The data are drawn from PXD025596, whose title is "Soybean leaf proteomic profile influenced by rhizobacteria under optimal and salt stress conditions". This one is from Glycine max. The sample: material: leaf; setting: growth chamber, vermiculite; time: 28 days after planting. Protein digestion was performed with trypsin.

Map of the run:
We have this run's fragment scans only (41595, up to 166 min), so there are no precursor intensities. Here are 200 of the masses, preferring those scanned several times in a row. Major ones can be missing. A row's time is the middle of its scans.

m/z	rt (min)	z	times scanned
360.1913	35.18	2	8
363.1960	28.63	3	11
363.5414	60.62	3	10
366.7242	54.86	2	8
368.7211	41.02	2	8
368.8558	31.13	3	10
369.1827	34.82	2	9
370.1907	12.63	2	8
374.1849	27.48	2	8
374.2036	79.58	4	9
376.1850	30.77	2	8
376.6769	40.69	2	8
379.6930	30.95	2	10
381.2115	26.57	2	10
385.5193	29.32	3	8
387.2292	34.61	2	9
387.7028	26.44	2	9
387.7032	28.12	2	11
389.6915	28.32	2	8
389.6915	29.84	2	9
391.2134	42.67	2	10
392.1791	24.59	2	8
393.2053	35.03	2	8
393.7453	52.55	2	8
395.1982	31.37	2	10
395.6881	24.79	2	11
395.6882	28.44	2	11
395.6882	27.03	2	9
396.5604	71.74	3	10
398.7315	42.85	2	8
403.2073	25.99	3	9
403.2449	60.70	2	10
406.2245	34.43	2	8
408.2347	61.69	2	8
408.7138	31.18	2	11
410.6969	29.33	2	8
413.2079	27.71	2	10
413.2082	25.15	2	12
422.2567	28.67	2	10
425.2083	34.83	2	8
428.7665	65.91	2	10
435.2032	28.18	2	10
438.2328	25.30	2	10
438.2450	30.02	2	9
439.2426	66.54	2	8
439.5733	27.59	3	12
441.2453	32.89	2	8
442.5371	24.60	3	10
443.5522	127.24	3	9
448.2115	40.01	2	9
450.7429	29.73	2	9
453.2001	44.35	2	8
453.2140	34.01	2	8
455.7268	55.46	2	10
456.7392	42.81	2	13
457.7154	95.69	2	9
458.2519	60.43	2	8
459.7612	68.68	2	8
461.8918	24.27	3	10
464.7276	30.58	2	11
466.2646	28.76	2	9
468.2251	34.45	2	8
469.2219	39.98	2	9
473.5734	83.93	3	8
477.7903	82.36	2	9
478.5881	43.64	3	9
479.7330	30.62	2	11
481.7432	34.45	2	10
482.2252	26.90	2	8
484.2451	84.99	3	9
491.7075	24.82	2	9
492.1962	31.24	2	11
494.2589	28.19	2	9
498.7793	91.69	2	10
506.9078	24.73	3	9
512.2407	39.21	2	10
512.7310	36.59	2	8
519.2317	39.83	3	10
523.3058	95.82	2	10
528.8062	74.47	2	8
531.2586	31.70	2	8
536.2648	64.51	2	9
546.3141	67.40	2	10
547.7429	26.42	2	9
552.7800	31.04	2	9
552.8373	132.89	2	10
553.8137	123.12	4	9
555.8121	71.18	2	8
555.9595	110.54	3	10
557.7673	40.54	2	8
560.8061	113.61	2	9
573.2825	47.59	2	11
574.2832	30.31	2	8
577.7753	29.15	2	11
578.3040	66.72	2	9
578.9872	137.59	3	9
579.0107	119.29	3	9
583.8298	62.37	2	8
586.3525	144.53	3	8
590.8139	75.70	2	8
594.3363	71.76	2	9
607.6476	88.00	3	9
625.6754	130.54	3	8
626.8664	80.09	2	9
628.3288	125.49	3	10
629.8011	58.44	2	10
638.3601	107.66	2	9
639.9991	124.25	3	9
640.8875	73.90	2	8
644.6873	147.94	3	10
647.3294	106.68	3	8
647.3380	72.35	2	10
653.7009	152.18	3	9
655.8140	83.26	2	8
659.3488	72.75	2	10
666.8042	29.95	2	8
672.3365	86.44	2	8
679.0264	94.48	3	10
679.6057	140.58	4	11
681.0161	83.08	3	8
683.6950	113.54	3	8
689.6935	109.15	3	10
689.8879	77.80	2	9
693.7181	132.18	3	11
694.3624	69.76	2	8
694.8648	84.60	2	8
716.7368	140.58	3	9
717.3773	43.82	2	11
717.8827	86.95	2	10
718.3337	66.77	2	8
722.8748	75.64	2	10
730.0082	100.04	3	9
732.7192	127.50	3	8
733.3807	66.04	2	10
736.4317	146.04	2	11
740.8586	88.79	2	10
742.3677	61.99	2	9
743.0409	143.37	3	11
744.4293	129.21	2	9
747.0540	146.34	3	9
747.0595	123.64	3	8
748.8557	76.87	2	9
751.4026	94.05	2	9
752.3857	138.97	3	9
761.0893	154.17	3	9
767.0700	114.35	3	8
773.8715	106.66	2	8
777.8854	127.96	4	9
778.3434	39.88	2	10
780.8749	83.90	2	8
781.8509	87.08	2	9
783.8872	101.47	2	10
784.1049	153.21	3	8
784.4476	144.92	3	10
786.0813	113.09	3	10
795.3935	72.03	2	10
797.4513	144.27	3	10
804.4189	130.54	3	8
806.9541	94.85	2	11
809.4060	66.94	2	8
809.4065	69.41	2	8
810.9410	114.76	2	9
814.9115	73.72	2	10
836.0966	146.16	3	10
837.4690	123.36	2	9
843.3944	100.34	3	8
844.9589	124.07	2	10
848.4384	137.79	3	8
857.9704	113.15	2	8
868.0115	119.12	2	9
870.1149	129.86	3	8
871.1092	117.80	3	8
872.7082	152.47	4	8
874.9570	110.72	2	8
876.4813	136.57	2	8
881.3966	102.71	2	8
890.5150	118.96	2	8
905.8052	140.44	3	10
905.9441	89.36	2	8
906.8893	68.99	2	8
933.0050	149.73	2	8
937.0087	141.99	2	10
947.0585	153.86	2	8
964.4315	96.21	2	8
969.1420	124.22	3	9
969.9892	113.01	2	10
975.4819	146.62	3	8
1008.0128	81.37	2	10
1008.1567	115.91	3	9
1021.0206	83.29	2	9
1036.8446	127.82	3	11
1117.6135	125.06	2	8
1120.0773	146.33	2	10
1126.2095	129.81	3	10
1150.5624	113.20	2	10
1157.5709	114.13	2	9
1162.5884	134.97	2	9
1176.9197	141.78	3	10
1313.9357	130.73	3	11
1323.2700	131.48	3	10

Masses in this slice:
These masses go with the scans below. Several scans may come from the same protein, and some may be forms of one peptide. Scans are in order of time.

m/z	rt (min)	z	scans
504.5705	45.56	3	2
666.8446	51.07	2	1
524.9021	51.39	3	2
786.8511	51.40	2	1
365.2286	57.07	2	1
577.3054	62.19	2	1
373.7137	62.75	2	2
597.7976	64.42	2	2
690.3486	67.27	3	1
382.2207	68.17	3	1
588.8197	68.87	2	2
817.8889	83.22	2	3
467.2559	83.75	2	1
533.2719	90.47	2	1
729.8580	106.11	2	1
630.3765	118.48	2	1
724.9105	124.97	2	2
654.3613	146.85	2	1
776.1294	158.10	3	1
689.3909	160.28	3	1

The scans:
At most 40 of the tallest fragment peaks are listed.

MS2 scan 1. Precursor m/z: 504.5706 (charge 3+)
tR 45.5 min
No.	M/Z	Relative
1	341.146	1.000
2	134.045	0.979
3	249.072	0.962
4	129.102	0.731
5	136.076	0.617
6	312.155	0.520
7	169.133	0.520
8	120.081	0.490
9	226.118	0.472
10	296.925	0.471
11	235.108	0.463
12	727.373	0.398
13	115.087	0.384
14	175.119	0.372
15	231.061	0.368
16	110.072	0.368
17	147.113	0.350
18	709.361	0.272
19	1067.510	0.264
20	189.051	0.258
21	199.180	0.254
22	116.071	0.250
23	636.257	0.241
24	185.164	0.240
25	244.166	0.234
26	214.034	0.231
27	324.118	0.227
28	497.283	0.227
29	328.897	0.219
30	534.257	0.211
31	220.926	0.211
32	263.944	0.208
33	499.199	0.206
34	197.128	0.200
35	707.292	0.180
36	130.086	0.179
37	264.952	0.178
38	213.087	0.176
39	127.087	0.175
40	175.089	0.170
What it could be:
1. RKPDETPQDPVDD - 0.90
Assigned peaks:
134.045 y1
249.072 y2
497.283 b4
727.373 b6
1067.510 b9
534.257 b9++
231.061 y2-H2O
709.361 b6-H2O
312.155 int(DPV)
341.146 int(PQD)

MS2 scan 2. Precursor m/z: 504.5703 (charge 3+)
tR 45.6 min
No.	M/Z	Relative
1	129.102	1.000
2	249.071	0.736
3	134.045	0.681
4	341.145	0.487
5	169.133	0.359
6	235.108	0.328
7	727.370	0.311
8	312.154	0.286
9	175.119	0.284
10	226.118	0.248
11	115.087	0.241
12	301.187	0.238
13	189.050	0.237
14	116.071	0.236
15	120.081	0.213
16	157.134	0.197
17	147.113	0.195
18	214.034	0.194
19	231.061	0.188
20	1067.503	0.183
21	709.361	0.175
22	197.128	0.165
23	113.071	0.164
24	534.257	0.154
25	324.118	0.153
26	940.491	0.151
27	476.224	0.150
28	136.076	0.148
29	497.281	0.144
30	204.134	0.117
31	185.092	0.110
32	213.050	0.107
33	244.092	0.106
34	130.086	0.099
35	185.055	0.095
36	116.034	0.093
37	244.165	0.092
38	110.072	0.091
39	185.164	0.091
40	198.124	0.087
Same precursor as scan 1 and at about the same time. The peaks in common include scan 1's b4, b6, b9, b9++, y1 and y2.
What it could be:
1. RKPDETPQDPVDD - 0.90
Assigned peaks:
134.045 y1
249.071 y2
497.281 b4
727.370 b6
1067.503 b9
534.257 b9++
116.034 y1-H2O
231.061 y2-H2O
709.361 b6-H2O
312.154 int(DPV)
341.145 int(PQD)

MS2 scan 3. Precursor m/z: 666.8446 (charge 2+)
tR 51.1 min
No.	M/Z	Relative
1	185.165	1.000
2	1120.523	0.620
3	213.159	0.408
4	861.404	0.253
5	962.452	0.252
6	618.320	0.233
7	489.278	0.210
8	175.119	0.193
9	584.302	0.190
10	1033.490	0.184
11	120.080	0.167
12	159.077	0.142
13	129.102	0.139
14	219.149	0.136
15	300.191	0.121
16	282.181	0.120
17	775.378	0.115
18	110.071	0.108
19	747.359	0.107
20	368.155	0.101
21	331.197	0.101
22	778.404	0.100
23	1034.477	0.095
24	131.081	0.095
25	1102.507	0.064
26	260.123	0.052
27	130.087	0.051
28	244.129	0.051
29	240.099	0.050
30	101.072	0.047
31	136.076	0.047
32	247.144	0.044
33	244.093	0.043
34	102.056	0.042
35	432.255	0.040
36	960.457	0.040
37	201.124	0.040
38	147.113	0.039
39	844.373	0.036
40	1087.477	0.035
What it could be:
1. VLSATNEEGSAVR - 0.99
Assigned peaks:
175.119 y1
432.255 y4
489.278 y5
618.320 y6
747.359 y7
861.404 y8
962.452 y9
1033.490 y10
1120.523 y11
213.159 b2
300.191 b3
844.373 y8-NH3
1102.507 y11-H2O
282.181 b3-H2O
185.165 a2
131.081 int(SA-CO)
159.077 int(SA)
201.124 int(LS)
244.093 int(NE)
260.123 int(SAT)
102.056 imm. E

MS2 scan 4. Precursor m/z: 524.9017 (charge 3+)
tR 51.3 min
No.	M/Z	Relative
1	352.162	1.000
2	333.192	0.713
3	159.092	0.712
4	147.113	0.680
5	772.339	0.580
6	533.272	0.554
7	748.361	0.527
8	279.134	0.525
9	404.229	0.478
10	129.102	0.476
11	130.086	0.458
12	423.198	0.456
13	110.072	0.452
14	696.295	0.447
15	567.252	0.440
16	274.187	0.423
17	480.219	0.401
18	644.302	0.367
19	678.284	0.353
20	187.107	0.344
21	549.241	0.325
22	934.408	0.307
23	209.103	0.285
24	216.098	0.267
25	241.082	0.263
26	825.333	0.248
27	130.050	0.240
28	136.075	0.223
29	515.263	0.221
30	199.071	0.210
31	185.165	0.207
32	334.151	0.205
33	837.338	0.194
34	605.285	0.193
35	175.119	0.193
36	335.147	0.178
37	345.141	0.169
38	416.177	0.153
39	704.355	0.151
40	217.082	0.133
What it could be:
1. DVHAGSEESQEAWK - 0.99
Assigned peaks:
147.113 y1
333.192 y2
404.229 y3
533.272 y4
748.361 y6
352.162 b3
423.198 b4
480.219 b5
567.252 b6
696.295 b7
825.333 b8
129.102 y1-H2O
130.086 y1-NH3
515.263 y4-H2O
644.302 y5-NH3
334.151 b3-H2O
549.241 b6-H2O
678.284 b7-H2O
187.107 a2
199.071 int(SE-H2O)
209.103 int(HA)
216.098 int(SQ)
217.082 int(SE)
345.141 int(ESQ)
416.177 int(SQEA)
110.072 imm. H
159.092 imm. W

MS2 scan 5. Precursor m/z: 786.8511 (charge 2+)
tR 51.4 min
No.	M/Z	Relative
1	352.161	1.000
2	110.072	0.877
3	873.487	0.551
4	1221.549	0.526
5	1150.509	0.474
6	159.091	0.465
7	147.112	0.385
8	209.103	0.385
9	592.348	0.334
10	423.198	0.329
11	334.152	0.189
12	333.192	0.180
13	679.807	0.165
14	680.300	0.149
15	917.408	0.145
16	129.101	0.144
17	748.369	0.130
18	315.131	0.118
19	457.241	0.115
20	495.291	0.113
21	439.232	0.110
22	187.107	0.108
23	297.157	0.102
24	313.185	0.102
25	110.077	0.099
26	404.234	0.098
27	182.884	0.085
The same neutral mass as scan 4, at another charge and at about the same time. Recurring here: that scan's b3, b4, y1, y2, y3 and y6.
What it could be:
1. DVHAGSEESQEAWK - 0.99
Assigned peaks:
147.112 y1
333.192 y2
404.234 y3
748.369 y6
1150.509 y10
1221.549 y11
679.807 y12++
352.161 b3
423.198 b4
129.101 y1-H2O
334.152 b3-H2O
187.107 a2
209.103 int(HA)
110.072 imm. H
159.091 imm. W

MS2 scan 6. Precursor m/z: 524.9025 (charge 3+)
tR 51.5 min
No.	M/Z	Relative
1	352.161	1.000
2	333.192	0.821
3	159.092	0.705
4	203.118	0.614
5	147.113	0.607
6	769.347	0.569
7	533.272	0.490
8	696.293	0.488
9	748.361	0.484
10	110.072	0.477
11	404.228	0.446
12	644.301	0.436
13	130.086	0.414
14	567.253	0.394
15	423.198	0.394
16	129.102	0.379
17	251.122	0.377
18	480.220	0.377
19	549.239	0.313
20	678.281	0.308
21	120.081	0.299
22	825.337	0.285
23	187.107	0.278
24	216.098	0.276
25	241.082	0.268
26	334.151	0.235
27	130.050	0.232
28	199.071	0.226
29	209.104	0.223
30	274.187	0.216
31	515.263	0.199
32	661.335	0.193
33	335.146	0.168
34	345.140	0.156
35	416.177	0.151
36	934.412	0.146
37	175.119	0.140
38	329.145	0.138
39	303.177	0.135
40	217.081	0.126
The same neutral mass as scan 5, in a different charge state and at about the same time. The peaks in common include scan 5's b3, b4, y1, y2, y3 and y6.
What it could be:
1. DVHAGSEESQEAWK - 0.99
Assigned peaks:
147.113 y1
333.192 y2
404.228 y3
533.272 y4
661.335 y5
748.361 y6
352.161 b3
423.198 b4
480.220 b5
567.253 b6
696.293 b7
825.337 b8
129.102 y1-H2O
130.086 y1-NH3
515.263 y4-H2O
644.301 y5-NH3
334.151 b3-H2O
549.239 b6-H2O
678.281 b7-H2O
187.107 a2
199.071 int(SE-H2O)
209.104 int(HA)
216.098 int(SQ)
217.081 int(SE)
329.145 int(QEA)
345.140 int(ESQ)
416.177 int(SQEA)
110.072 imm. H
159.092 imm. W

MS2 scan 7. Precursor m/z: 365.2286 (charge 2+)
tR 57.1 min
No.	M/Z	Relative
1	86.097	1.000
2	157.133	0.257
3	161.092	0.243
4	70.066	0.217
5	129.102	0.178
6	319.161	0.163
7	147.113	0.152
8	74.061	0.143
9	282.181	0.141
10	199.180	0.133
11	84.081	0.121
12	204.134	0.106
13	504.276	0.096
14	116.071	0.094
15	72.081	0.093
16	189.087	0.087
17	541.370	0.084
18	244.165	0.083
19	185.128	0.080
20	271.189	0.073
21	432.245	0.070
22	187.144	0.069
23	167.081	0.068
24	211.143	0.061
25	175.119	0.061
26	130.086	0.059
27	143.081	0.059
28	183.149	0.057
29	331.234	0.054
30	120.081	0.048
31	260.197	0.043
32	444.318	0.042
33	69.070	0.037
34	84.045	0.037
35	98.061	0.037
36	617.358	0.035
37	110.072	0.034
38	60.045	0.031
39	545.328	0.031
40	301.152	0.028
What it could be:
1. TSPLALK - 0.99
Assigned peaks:
147.113 y1
260.197 y2
331.234 y3
444.318 y4
541.370 y5
271.189 y5++
189.087 b2
129.102 y1-H2O
130.086 y1-NH3
74.061 a1
161.092 a2
157.133 int(LA-CO)
183.149 int(PL-CO)
185.128 int(LA)
211.143 int(PL)
282.181 int(PLA)
60.045 imm. S
70.066 imm. P
84.081 imm. K-NH3
86.097 imm. L/I

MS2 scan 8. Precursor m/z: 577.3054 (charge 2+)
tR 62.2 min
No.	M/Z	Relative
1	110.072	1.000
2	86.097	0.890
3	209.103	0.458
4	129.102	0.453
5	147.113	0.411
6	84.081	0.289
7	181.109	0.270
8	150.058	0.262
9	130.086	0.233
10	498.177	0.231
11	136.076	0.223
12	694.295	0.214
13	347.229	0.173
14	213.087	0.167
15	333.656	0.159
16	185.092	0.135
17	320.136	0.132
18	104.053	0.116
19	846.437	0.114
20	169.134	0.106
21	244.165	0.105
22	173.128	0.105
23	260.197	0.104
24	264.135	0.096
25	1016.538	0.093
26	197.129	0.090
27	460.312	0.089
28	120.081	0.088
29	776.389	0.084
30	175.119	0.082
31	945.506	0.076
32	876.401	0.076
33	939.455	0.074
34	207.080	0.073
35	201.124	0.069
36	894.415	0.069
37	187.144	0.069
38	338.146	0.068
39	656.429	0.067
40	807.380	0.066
What it could be:
1. HAEC[Carbamidomethyl]PVISIK - 0.99
Assigned peaks:
147.113 y1
260.197 y2
347.229 y3
460.312 y4
656.429 y6
945.506 y8
1016.538 y9
209.103 b2
338.146 b3
498.177 b4
694.295 b6
807.380 b7
894.415 b8
129.102 y1-H2O
130.086 y1-NH3
320.136 b3-H2O
876.401 b8-H2O
181.109 a2
169.134 int(PV-CO)
173.128 int(IS-CO)
197.129 int(PV)
201.124 int(IS)
84.081 imm. K-NH3
86.097 imm. L/I
110.072 imm. H

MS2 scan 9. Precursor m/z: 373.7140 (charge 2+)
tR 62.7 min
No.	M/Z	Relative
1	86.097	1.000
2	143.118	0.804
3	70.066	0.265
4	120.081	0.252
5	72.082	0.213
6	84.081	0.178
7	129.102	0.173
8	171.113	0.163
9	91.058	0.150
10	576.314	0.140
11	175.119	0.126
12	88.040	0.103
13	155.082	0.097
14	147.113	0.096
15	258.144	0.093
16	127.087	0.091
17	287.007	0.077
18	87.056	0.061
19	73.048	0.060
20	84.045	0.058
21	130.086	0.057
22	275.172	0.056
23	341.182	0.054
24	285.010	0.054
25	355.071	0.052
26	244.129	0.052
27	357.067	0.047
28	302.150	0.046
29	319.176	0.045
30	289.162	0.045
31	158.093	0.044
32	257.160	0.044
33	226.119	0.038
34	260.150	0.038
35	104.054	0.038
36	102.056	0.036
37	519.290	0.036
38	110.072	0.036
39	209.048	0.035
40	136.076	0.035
What it could be:
1. GLGPFQK - 0.90
Assigned peaks:
147.113 y1
275.172 y2
519.290 y4
260.150 y4++
576.314 y5
171.113 b2
129.102 y1-H2O
130.086 y1-NH3
257.160 y2-H2O
258.144 y2-NH3
143.118 a2
127.087 int(GP-CO)
155.082 int(GP)
302.150 int(GPF)
70.066 imm. P
84.045 imm. Q-NH3
84.081 imm. K-NH3
86.097 imm. L/I
120.081 imm. F

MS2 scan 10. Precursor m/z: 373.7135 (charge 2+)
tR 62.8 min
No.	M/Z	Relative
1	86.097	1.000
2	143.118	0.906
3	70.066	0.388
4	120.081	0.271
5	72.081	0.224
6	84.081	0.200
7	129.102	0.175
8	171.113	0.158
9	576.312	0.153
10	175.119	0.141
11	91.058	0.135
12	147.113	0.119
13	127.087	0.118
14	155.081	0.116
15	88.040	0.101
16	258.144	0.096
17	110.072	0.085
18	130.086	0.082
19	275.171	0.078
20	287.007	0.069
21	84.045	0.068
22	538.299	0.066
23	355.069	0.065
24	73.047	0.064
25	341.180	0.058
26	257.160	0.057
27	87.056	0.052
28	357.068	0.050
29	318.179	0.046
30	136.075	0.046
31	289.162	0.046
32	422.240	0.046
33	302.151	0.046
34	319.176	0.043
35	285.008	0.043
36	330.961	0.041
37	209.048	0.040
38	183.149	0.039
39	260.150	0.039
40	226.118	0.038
Same precursor as scan 9 and at about the same time. The peaks in common include that scan's b2, y1, y2, y4++ and y5.
What it could be:
1. GLGPFQK - 0.98
Assigned peaks:
147.113 y1
275.171 y2
422.240 y3
260.150 y4++
576.312 y5
171.113 b2
129.102 y1-H2O
130.086 y1-NH3
257.160 y2-H2O
258.144 y2-NH3
143.118 a2
127.087 int(GP-CO)
155.081 int(GP)
302.151 int(GPF)
70.066 imm. P
84.045 imm. Q-NH3
84.081 imm. K-NH3
86.097 imm. L/I
120.081 imm. F

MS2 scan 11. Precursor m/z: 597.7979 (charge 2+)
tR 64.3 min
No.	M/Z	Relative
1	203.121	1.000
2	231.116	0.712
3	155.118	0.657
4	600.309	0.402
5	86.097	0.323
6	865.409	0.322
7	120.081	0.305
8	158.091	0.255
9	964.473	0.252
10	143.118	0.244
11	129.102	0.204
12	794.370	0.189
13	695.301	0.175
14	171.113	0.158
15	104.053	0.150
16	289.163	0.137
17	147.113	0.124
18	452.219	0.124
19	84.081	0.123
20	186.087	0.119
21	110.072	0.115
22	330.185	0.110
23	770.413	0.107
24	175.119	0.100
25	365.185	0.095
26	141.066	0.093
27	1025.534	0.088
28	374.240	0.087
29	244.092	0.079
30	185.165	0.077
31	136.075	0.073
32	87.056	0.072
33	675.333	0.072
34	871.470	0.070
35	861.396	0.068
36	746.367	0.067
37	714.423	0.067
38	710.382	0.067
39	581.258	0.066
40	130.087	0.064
What it could be:
1. VMVAVNESSMK - 0.99
Assigned peaks:
147.113 y1
365.185 y3
452.219 y4
581.258 y5
695.301 y6
794.370 y7
865.409 y8
964.473 y9
231.116 b2
330.185 b3
129.102 y1-H2O
130.087 y1-NH3
203.121 a2
143.118 int(VA-CO)
171.113 int(VA)
244.092 int(NE)
84.081 imm. K-NH3
87.056 imm. N
104.053 imm. M

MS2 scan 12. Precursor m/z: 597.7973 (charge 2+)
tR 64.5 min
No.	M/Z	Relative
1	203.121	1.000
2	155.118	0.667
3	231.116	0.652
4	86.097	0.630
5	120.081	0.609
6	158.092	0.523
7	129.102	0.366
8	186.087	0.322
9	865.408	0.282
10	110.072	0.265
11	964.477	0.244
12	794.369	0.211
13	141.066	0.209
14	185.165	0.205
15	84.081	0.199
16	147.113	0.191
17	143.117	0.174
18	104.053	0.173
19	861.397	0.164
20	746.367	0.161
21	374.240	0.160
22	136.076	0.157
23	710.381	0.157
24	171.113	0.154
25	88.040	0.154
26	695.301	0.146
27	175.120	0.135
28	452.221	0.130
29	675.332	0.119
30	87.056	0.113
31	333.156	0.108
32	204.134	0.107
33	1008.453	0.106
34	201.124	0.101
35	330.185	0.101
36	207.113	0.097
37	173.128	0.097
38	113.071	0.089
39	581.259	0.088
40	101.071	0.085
Same precursor as scan 11 and at about the same time. Recurring here: that scan's b3, y1, y4, y5, y6, y7, y8 and y9.
What it could be:
1. VMVAVNESSMK - 0.99
Assigned peaks:
147.113 y1
452.221 y4
581.259 y5
695.301 y6
794.369 y7
865.408 y8
964.477 y9
231.116 b2
330.185 b3
129.102 y1-H2O
203.121 a2
84.081 imm. K-NH3
87.056 imm. N
104.053 imm. M

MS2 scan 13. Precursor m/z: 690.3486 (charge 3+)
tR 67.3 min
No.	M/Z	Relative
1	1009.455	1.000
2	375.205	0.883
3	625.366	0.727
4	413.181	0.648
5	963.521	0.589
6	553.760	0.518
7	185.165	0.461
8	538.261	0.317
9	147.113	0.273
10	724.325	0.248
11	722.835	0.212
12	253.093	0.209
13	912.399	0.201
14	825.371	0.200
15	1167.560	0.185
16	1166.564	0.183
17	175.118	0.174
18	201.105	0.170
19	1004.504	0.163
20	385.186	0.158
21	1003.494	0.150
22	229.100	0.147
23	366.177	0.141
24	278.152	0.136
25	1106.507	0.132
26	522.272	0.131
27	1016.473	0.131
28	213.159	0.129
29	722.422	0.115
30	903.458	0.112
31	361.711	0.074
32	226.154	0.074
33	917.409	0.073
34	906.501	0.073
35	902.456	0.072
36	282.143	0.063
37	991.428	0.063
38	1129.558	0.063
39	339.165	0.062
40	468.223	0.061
What it could be:
1. KPTGLGAPPSGPPSTADAYER - 0.99
Assigned peaks:
175.118 y1
538.261 y4
724.325 y6
825.371 y7
912.399 y8
1009.455 y9
1106.507 y10
553.760 y10++
722.835 y14++
226.154 b2
625.366 b7
722.422 b8
361.711 b8++
906.501 b10
963.521 b11
282.143 int(PPS)
339.165 int(PPSG)
Probably co-isolated: DHIVTDWDQPR, 2+, precursor 691.33. Ions: b2 253.093, b3 366.177, y7 917.409, y8 1016.473, y9 1129.558

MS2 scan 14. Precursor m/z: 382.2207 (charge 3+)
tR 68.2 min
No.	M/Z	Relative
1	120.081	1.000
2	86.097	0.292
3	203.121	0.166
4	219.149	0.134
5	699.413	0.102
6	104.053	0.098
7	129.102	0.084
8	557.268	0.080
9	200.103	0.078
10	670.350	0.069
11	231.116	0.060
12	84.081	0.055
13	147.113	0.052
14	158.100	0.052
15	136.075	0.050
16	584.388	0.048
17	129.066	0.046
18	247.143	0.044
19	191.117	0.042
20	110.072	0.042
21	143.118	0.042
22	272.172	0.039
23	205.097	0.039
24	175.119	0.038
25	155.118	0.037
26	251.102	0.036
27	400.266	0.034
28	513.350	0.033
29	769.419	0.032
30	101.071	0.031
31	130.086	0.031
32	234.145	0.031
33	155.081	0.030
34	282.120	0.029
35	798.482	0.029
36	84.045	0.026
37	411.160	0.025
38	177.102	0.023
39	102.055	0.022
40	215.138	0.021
What it could be:
1. FGAAVDALKPR - 0.99
Assigned peaks:
175.119 y1
272.172 y2
400.266 y3
513.350 y4
584.388 y5
699.413 y6
798.482 y7
205.097 b2
177.102 a2
101.071 int(GA-CO)
129.066 int(GA)
200.103 int(GAA)
84.081 imm. K-NH3
86.097 imm. L/I
120.081 imm. F

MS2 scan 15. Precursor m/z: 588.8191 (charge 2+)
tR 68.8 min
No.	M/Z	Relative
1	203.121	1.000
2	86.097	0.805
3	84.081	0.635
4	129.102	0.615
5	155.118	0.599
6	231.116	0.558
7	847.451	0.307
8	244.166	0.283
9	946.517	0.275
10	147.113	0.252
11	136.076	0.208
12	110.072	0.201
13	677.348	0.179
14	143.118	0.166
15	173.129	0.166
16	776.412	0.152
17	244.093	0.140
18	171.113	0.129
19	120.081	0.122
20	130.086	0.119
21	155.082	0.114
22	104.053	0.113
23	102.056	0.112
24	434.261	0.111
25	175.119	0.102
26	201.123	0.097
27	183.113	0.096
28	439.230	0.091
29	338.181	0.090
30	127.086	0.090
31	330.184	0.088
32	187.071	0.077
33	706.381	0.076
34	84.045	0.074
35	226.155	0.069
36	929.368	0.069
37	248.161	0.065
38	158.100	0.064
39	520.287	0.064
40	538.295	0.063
What it could be:
1. VMVAVNESSIK - 0.99
Assigned peaks:
147.113 y1
434.261 y4
677.348 y6
776.412 y7
847.451 y8
946.517 y9
231.116 b2
330.184 b3
129.102 y1-H2O
130.086 y1-NH3
203.121 a2
143.118 int(VA-CO)
171.113 int(VA)
173.129 int(SI-CO)
183.113 int(SI-H2O)
201.123 int(SI)
244.093 int(NE)
84.045 imm. E-H2O
84.081 imm. K-NH3
86.097 imm. L/I
102.056 imm. E
104.053 imm. M

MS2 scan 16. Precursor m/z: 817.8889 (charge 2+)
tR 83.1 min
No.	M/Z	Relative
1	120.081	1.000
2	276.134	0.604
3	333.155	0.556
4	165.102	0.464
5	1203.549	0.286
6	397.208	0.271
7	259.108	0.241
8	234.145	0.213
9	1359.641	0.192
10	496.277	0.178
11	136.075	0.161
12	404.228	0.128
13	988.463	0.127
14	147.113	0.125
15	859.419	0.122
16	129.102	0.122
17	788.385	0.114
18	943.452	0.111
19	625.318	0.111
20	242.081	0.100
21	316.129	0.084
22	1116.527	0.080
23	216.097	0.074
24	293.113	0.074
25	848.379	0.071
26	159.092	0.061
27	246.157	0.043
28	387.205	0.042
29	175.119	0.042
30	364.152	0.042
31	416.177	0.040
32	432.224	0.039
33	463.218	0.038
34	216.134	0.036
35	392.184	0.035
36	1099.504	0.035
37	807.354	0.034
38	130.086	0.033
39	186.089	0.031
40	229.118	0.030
What it could be:
1. FQGVSQEAYEVYSK - 0.99
Assigned peaks:
147.113 y1
234.145 y2
397.208 y3
496.277 y4
625.318 y5
788.385 y6
859.419 y7
988.463 y8
1116.527 y9
1203.549 y10
1359.641 y12
276.134 b2
333.155 b3
432.224 b4
129.102 y1-H2O
130.086 y1-NH3
216.134 y2-H2O
259.108 b2-NH3
316.129 b3-NH3
404.228 a4
186.089 int(QG)
216.097 int(SQ)
229.118 int(EV)
293.113 int(YE)
364.152 int(EAY)
392.184 int(YEV)
416.177 int(SQEA)
463.218 int(AYEV)
120.081 imm. F
136.075 imm. Y

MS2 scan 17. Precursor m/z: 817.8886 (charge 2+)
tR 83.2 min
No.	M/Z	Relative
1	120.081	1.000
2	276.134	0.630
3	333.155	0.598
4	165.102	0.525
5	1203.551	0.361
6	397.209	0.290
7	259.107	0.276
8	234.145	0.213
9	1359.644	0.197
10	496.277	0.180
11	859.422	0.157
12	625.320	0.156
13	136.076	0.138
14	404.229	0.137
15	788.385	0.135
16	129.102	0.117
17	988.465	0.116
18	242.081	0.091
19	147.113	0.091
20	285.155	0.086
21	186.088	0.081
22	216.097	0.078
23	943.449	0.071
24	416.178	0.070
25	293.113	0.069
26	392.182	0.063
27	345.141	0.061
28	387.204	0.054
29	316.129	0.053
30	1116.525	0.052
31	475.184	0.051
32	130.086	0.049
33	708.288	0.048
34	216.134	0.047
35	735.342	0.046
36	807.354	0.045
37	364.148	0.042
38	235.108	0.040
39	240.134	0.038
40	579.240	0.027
The same precursor as scan 16 and at about the same time. Recurring here: that scan's y4, y5, y6, y7, y8, y9, y10 and y12.
What it could be:
1. FQGVSQEAYEVYSK - 0.99
Assigned peaks:
147.113 y1
234.145 y2
397.209 y3
496.277 y4
625.320 y5
788.385 y6
859.422 y7
988.465 y8
1116.525 y9
1203.551 y10
1359.644 y12
276.134 b2
333.155 b3
129.102 y1-H2O
130.086 y1-NH3
216.134 y2-H2O
735.342 y13-H2O++
259.107 b2-NH3
316.129 b3-NH3
186.088 int(QG)
216.097 int(SQ)
235.108 int(AY)
285.155 int(QGV)
293.113 int(YE)
345.141 int(SQE)
364.148 int(EAY)
392.182 int(YEV)
416.178 int(SQEA)
120.081 imm. F
136.076 imm. Y

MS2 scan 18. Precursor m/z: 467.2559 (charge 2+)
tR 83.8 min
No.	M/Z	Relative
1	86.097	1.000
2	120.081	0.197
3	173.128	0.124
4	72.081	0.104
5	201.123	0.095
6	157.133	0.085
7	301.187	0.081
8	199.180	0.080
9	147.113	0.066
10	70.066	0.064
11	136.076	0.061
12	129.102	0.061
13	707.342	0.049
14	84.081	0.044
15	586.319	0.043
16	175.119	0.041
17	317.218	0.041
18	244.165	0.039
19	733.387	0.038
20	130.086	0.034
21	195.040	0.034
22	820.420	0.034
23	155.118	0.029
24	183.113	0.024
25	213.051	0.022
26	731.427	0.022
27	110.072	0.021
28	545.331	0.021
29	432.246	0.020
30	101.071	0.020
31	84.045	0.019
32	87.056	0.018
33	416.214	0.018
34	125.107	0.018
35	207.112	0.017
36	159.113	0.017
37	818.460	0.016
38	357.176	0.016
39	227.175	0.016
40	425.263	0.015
What it could be:
1. LSFGLDGPK - 0.99
Assigned peaks:
147.113 y1
244.165 y2
301.187 y3
416.214 y4
586.319 y6
733.387 y7
820.420 y8
201.123 b2
129.102 y1-H2O
130.086 y1-NH3
183.113 b2-H2O
173.128 a2
70.066 imm. P
84.081 imm. K-NH3
86.097 imm. L/I
120.081 imm. F

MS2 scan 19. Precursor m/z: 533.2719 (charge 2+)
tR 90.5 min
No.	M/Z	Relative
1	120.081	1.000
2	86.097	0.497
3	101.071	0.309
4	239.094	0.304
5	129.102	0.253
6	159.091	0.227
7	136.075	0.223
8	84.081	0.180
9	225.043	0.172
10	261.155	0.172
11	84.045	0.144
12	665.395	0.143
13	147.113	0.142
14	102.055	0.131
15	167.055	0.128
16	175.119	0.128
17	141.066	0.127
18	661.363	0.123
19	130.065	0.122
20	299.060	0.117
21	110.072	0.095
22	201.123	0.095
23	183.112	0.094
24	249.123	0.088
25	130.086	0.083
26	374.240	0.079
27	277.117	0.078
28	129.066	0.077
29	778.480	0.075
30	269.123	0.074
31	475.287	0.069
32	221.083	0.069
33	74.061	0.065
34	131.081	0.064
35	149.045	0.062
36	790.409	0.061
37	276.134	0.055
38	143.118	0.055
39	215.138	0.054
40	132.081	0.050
What it could be:
1. GAFEWTINK - 0.99
Assigned peaks:
147.113 y1
261.155 y2
374.240 y3
475.287 y4
661.363 y5
790.409 y6
129.066 b2
276.134 b3
129.102 y1-H2O
130.086 y1-NH3
101.071 a2
215.138 int(TI)
249.123 int(FE-CO)
277.117 int(FE)
74.061 imm. T
84.045 imm. E-H2O
84.081 imm. K-NH3
86.097 imm. L/I
102.055 imm. E
120.081 imm. F
159.091 imm. W

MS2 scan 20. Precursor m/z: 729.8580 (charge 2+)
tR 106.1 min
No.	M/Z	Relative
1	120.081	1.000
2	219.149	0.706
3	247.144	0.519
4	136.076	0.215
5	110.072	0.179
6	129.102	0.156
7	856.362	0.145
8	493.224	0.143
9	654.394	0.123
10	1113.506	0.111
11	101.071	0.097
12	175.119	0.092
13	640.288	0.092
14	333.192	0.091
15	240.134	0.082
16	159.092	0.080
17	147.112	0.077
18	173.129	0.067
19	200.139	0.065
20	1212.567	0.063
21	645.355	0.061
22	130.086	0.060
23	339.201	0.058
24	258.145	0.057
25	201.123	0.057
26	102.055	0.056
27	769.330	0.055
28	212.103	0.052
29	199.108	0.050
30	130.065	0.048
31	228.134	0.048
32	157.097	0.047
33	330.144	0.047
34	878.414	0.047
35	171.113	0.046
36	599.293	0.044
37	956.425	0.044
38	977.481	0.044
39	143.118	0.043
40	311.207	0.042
What it could be:
1. VFVGTVSEFC[Carbamidomethyl]WK - 0.99
Assigned peaks:
147.112 y1
333.192 y2
493.224 y3
640.288 y4
769.330 y5
856.362 y6
1113.506 y9
1212.567 y10
247.144 b2
129.102 y1-H2O
130.086 y1-NH3
219.149 a2
157.097 int(VG)
173.129 int(TV-CO)
201.123 int(TV)
240.134 int(VGT-H2O)
258.145 int(VGT)
102.055 imm. E
120.081 imm. F
159.092 imm. W

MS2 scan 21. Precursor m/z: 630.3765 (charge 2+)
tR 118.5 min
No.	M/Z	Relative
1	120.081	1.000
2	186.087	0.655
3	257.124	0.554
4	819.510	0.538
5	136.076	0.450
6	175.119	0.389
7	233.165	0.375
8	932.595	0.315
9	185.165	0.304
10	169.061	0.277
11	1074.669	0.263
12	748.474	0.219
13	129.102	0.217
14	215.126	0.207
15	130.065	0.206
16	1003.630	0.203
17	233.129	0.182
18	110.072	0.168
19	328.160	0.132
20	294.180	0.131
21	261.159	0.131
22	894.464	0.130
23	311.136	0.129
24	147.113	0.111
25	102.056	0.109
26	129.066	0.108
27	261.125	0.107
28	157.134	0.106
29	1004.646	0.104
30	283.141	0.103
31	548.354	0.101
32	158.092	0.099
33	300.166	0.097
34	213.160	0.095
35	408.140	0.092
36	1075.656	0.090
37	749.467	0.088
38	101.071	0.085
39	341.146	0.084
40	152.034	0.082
What it could be:
1. GQAAIASILFLR - 0.99
Assigned peaks:
175.119 y1
548.354 y4
748.474 y6
819.510 y7
932.595 y8
1003.630 y9
1074.669 y10
186.087 b2
257.124 b3
328.160 b4
169.061 b2-NH3
311.136 b4-NH3
158.092 a2
300.166 a4
233.165 int(LF-CO)
261.159 int(LF)
101.071 imm. Q
120.081 imm. F

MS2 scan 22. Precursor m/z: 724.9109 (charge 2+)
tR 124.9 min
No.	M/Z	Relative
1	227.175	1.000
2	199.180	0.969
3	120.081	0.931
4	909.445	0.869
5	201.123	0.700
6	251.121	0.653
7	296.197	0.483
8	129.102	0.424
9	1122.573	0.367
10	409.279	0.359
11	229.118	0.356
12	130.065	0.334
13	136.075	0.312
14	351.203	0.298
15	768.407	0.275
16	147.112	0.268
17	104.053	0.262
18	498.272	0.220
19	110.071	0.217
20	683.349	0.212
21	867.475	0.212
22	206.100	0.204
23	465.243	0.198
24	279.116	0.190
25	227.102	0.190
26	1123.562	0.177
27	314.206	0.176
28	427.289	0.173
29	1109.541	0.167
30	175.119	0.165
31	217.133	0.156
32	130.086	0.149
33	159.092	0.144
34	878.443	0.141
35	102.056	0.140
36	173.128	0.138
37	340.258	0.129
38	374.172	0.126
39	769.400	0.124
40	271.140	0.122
What it could be:
1. LLLSIPEFANFGK - 0.99
Assigned peaks:
147.112 y1
351.203 y3
465.243 y4
683.349 y6
909.445 y8
227.175 b2
340.258 b3
427.289 b4
129.102 y1-H2O
130.086 y1-NH3
409.279 b4-H2O
199.180 a2
173.128 int(LS-CO)
201.123 int(LS)
227.102 int(PE)
296.197 int(LLS-H2O)
314.206 int(LLS)
374.172 int(PEF)
102.056 imm. E
120.081 imm. F

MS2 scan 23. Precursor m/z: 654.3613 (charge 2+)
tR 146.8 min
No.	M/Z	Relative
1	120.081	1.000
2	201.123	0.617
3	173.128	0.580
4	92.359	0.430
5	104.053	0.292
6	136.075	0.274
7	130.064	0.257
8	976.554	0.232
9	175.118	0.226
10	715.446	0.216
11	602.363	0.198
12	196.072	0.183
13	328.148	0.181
What it could be:
1. SLMNFLSNILR - 0.99
Assigned peaks:
175.118 y1
602.363 y5
715.446 y6
976.554 y8
201.123 b2
173.128 a2
104.053 imm. M
120.081 imm. F

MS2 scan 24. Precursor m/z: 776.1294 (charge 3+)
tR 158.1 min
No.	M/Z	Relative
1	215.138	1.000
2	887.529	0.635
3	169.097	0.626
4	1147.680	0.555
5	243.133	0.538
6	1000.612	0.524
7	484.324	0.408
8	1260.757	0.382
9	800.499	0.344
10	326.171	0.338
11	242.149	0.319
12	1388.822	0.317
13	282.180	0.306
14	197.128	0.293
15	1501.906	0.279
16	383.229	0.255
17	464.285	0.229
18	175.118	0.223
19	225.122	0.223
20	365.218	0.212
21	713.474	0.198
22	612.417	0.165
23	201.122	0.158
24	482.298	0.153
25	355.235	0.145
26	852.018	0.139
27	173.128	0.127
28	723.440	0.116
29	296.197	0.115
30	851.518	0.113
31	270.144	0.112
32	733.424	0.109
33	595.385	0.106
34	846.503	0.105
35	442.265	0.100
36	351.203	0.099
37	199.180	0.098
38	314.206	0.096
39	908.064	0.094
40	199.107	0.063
What it could be:
1. ELTPAITVLQLFLSSTKPVLR - 0.99
Assigned peaks:
175.118 y1
484.324 y4
612.417 y5
800.499 y7
887.529 y8
1000.612 y9
1147.680 y10
1260.757 y11
1388.822 y12
1501.906 y13
851.518 y15++
908.064 y16++
243.133 b2
225.122 b2-H2O
326.171 b3-H2O
215.138 a2
169.097 int(PA)
173.128 int(TV-CO)
197.128 int(PV)
199.107 int(TP)
201.122 int(TV)
242.149 int(LQ)
270.144 int(TPA)
282.180 int(PAI)
296.197 int(ITV-H2O)
314.206 int(ITV)
355.235 int(LQL)
383.229 int(LTPA)
442.265 int(TVLQ)
482.298 int(PAITV)
852.018 y15++ M+1

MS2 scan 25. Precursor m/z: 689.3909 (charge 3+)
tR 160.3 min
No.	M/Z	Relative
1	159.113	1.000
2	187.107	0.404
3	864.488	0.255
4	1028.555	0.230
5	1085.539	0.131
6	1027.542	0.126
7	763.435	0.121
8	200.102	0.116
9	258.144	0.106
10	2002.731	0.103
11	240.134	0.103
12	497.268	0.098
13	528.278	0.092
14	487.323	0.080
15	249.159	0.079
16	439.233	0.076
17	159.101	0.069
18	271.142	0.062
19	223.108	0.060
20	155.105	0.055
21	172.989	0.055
What it could be:
1. SVASVAQAVLLYTFENILK - 0.90
Assigned peaks:
487.323 y4
763.435 y6
1027.542 y8
187.107 b2
258.144 b3
240.134 b3-H2O
497.268 b6-H2O
159.113 a2
200.102 int(AQ)
271.142 int(AQA)

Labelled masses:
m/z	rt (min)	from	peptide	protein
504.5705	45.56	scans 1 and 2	RKPDETPQDPVDD	UspA domain-containing protein (C6SVB6)
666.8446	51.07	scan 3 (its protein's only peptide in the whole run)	VLSATNEEGSAVR	Glycosyltransferase N-terminal domain-containing protein (I1KWD8) (rests on one peptide)
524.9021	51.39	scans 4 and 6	DVHAGSEESQEAWK	Protein FATTY ACID EXPORT 3, chloroplastic (K7MTU1)
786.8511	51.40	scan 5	DVHAGSEESQEAWK	Protein FATTY ACID EXPORT 3, chloroplastic (K7MTU1)
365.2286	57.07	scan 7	TSPLALK	Protein FATTY ACID EXPORT 3, chloroplastic (K7MTU1)
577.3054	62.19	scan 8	HAEC[Carbamidomethyl]PVISIK	UspA domain-containing protein (C6SVB6)
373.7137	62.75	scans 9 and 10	GLGPFQK	UspA domain-containing protein (C6SVB6)
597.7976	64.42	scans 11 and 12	VMVAVNESSMK	UspA domain-containing protein (C6SVB6)
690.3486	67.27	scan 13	KPTGLGAPPSGPPSTADAYER	Coatomer subunit gamma (I1LQ46)
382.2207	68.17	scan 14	FGAAVDALKPR	Coatomer subunit gamma (I1LQ46)
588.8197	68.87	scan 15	VMVAVNESSIK	a variant or close relative of UspA domain-containing protein (C6SVB6)
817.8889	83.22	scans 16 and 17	FQGVSQEAYEVYSK	Protein FATTY ACID EXPORT 3, chloroplastic (K7MTU1)
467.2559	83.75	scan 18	LSFGLDGPK	Coatomer subunit gamma (I1LQ46)
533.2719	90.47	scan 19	GAFEWTINK	UspA domain-containing protein (C6SVB6)
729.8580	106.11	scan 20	VFVGTVSEFC[Carbamidomethyl]WK	UspA domain-containing protein (C6SVB6)
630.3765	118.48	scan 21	GQAAIASILFLR	Protein FATTY ACID EXPORT 3, chloroplastic (K7MTU1)
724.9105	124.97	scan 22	LLLSIPEFANFGK	Coatomer subunit gamma (I1LQ46)
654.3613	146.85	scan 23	SLMNFLSNILR	Coatomer subunit gamma (I1LQ46)
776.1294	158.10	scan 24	ELTPAITVLQLFLSSTKPVLR	a variant or close relative of Coatomer subunit gamma (I1LQ46)
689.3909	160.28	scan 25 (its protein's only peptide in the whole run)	SVASVAQAVLLYTFENILK	valine--tRNA ligase (A0A0R0FQB9) (rests on one peptide)

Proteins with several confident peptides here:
- Scans 1, 2, 8, 9, 10, 11, 12, 15, 19 and 20: 7 peptides of UspA domain-containing protein (LOC100305494, C6SVB6) or of its close relatives.
- Scans 4, 5, 6, 7, 16, 17 and 21: 4 peptides of Protein FATTY ACID EXPORT 3, chloroplastic (LOC100808049, K7MTU1). These scans cover residues 88-101, 114-127 and 252-270 of its 316 residues.
- Scans 13, 14, 18, 22, 23 and 24: 6 peptides of Coatomer subunit gamma (LOC100789362, I1LQ46) or of its close relatives.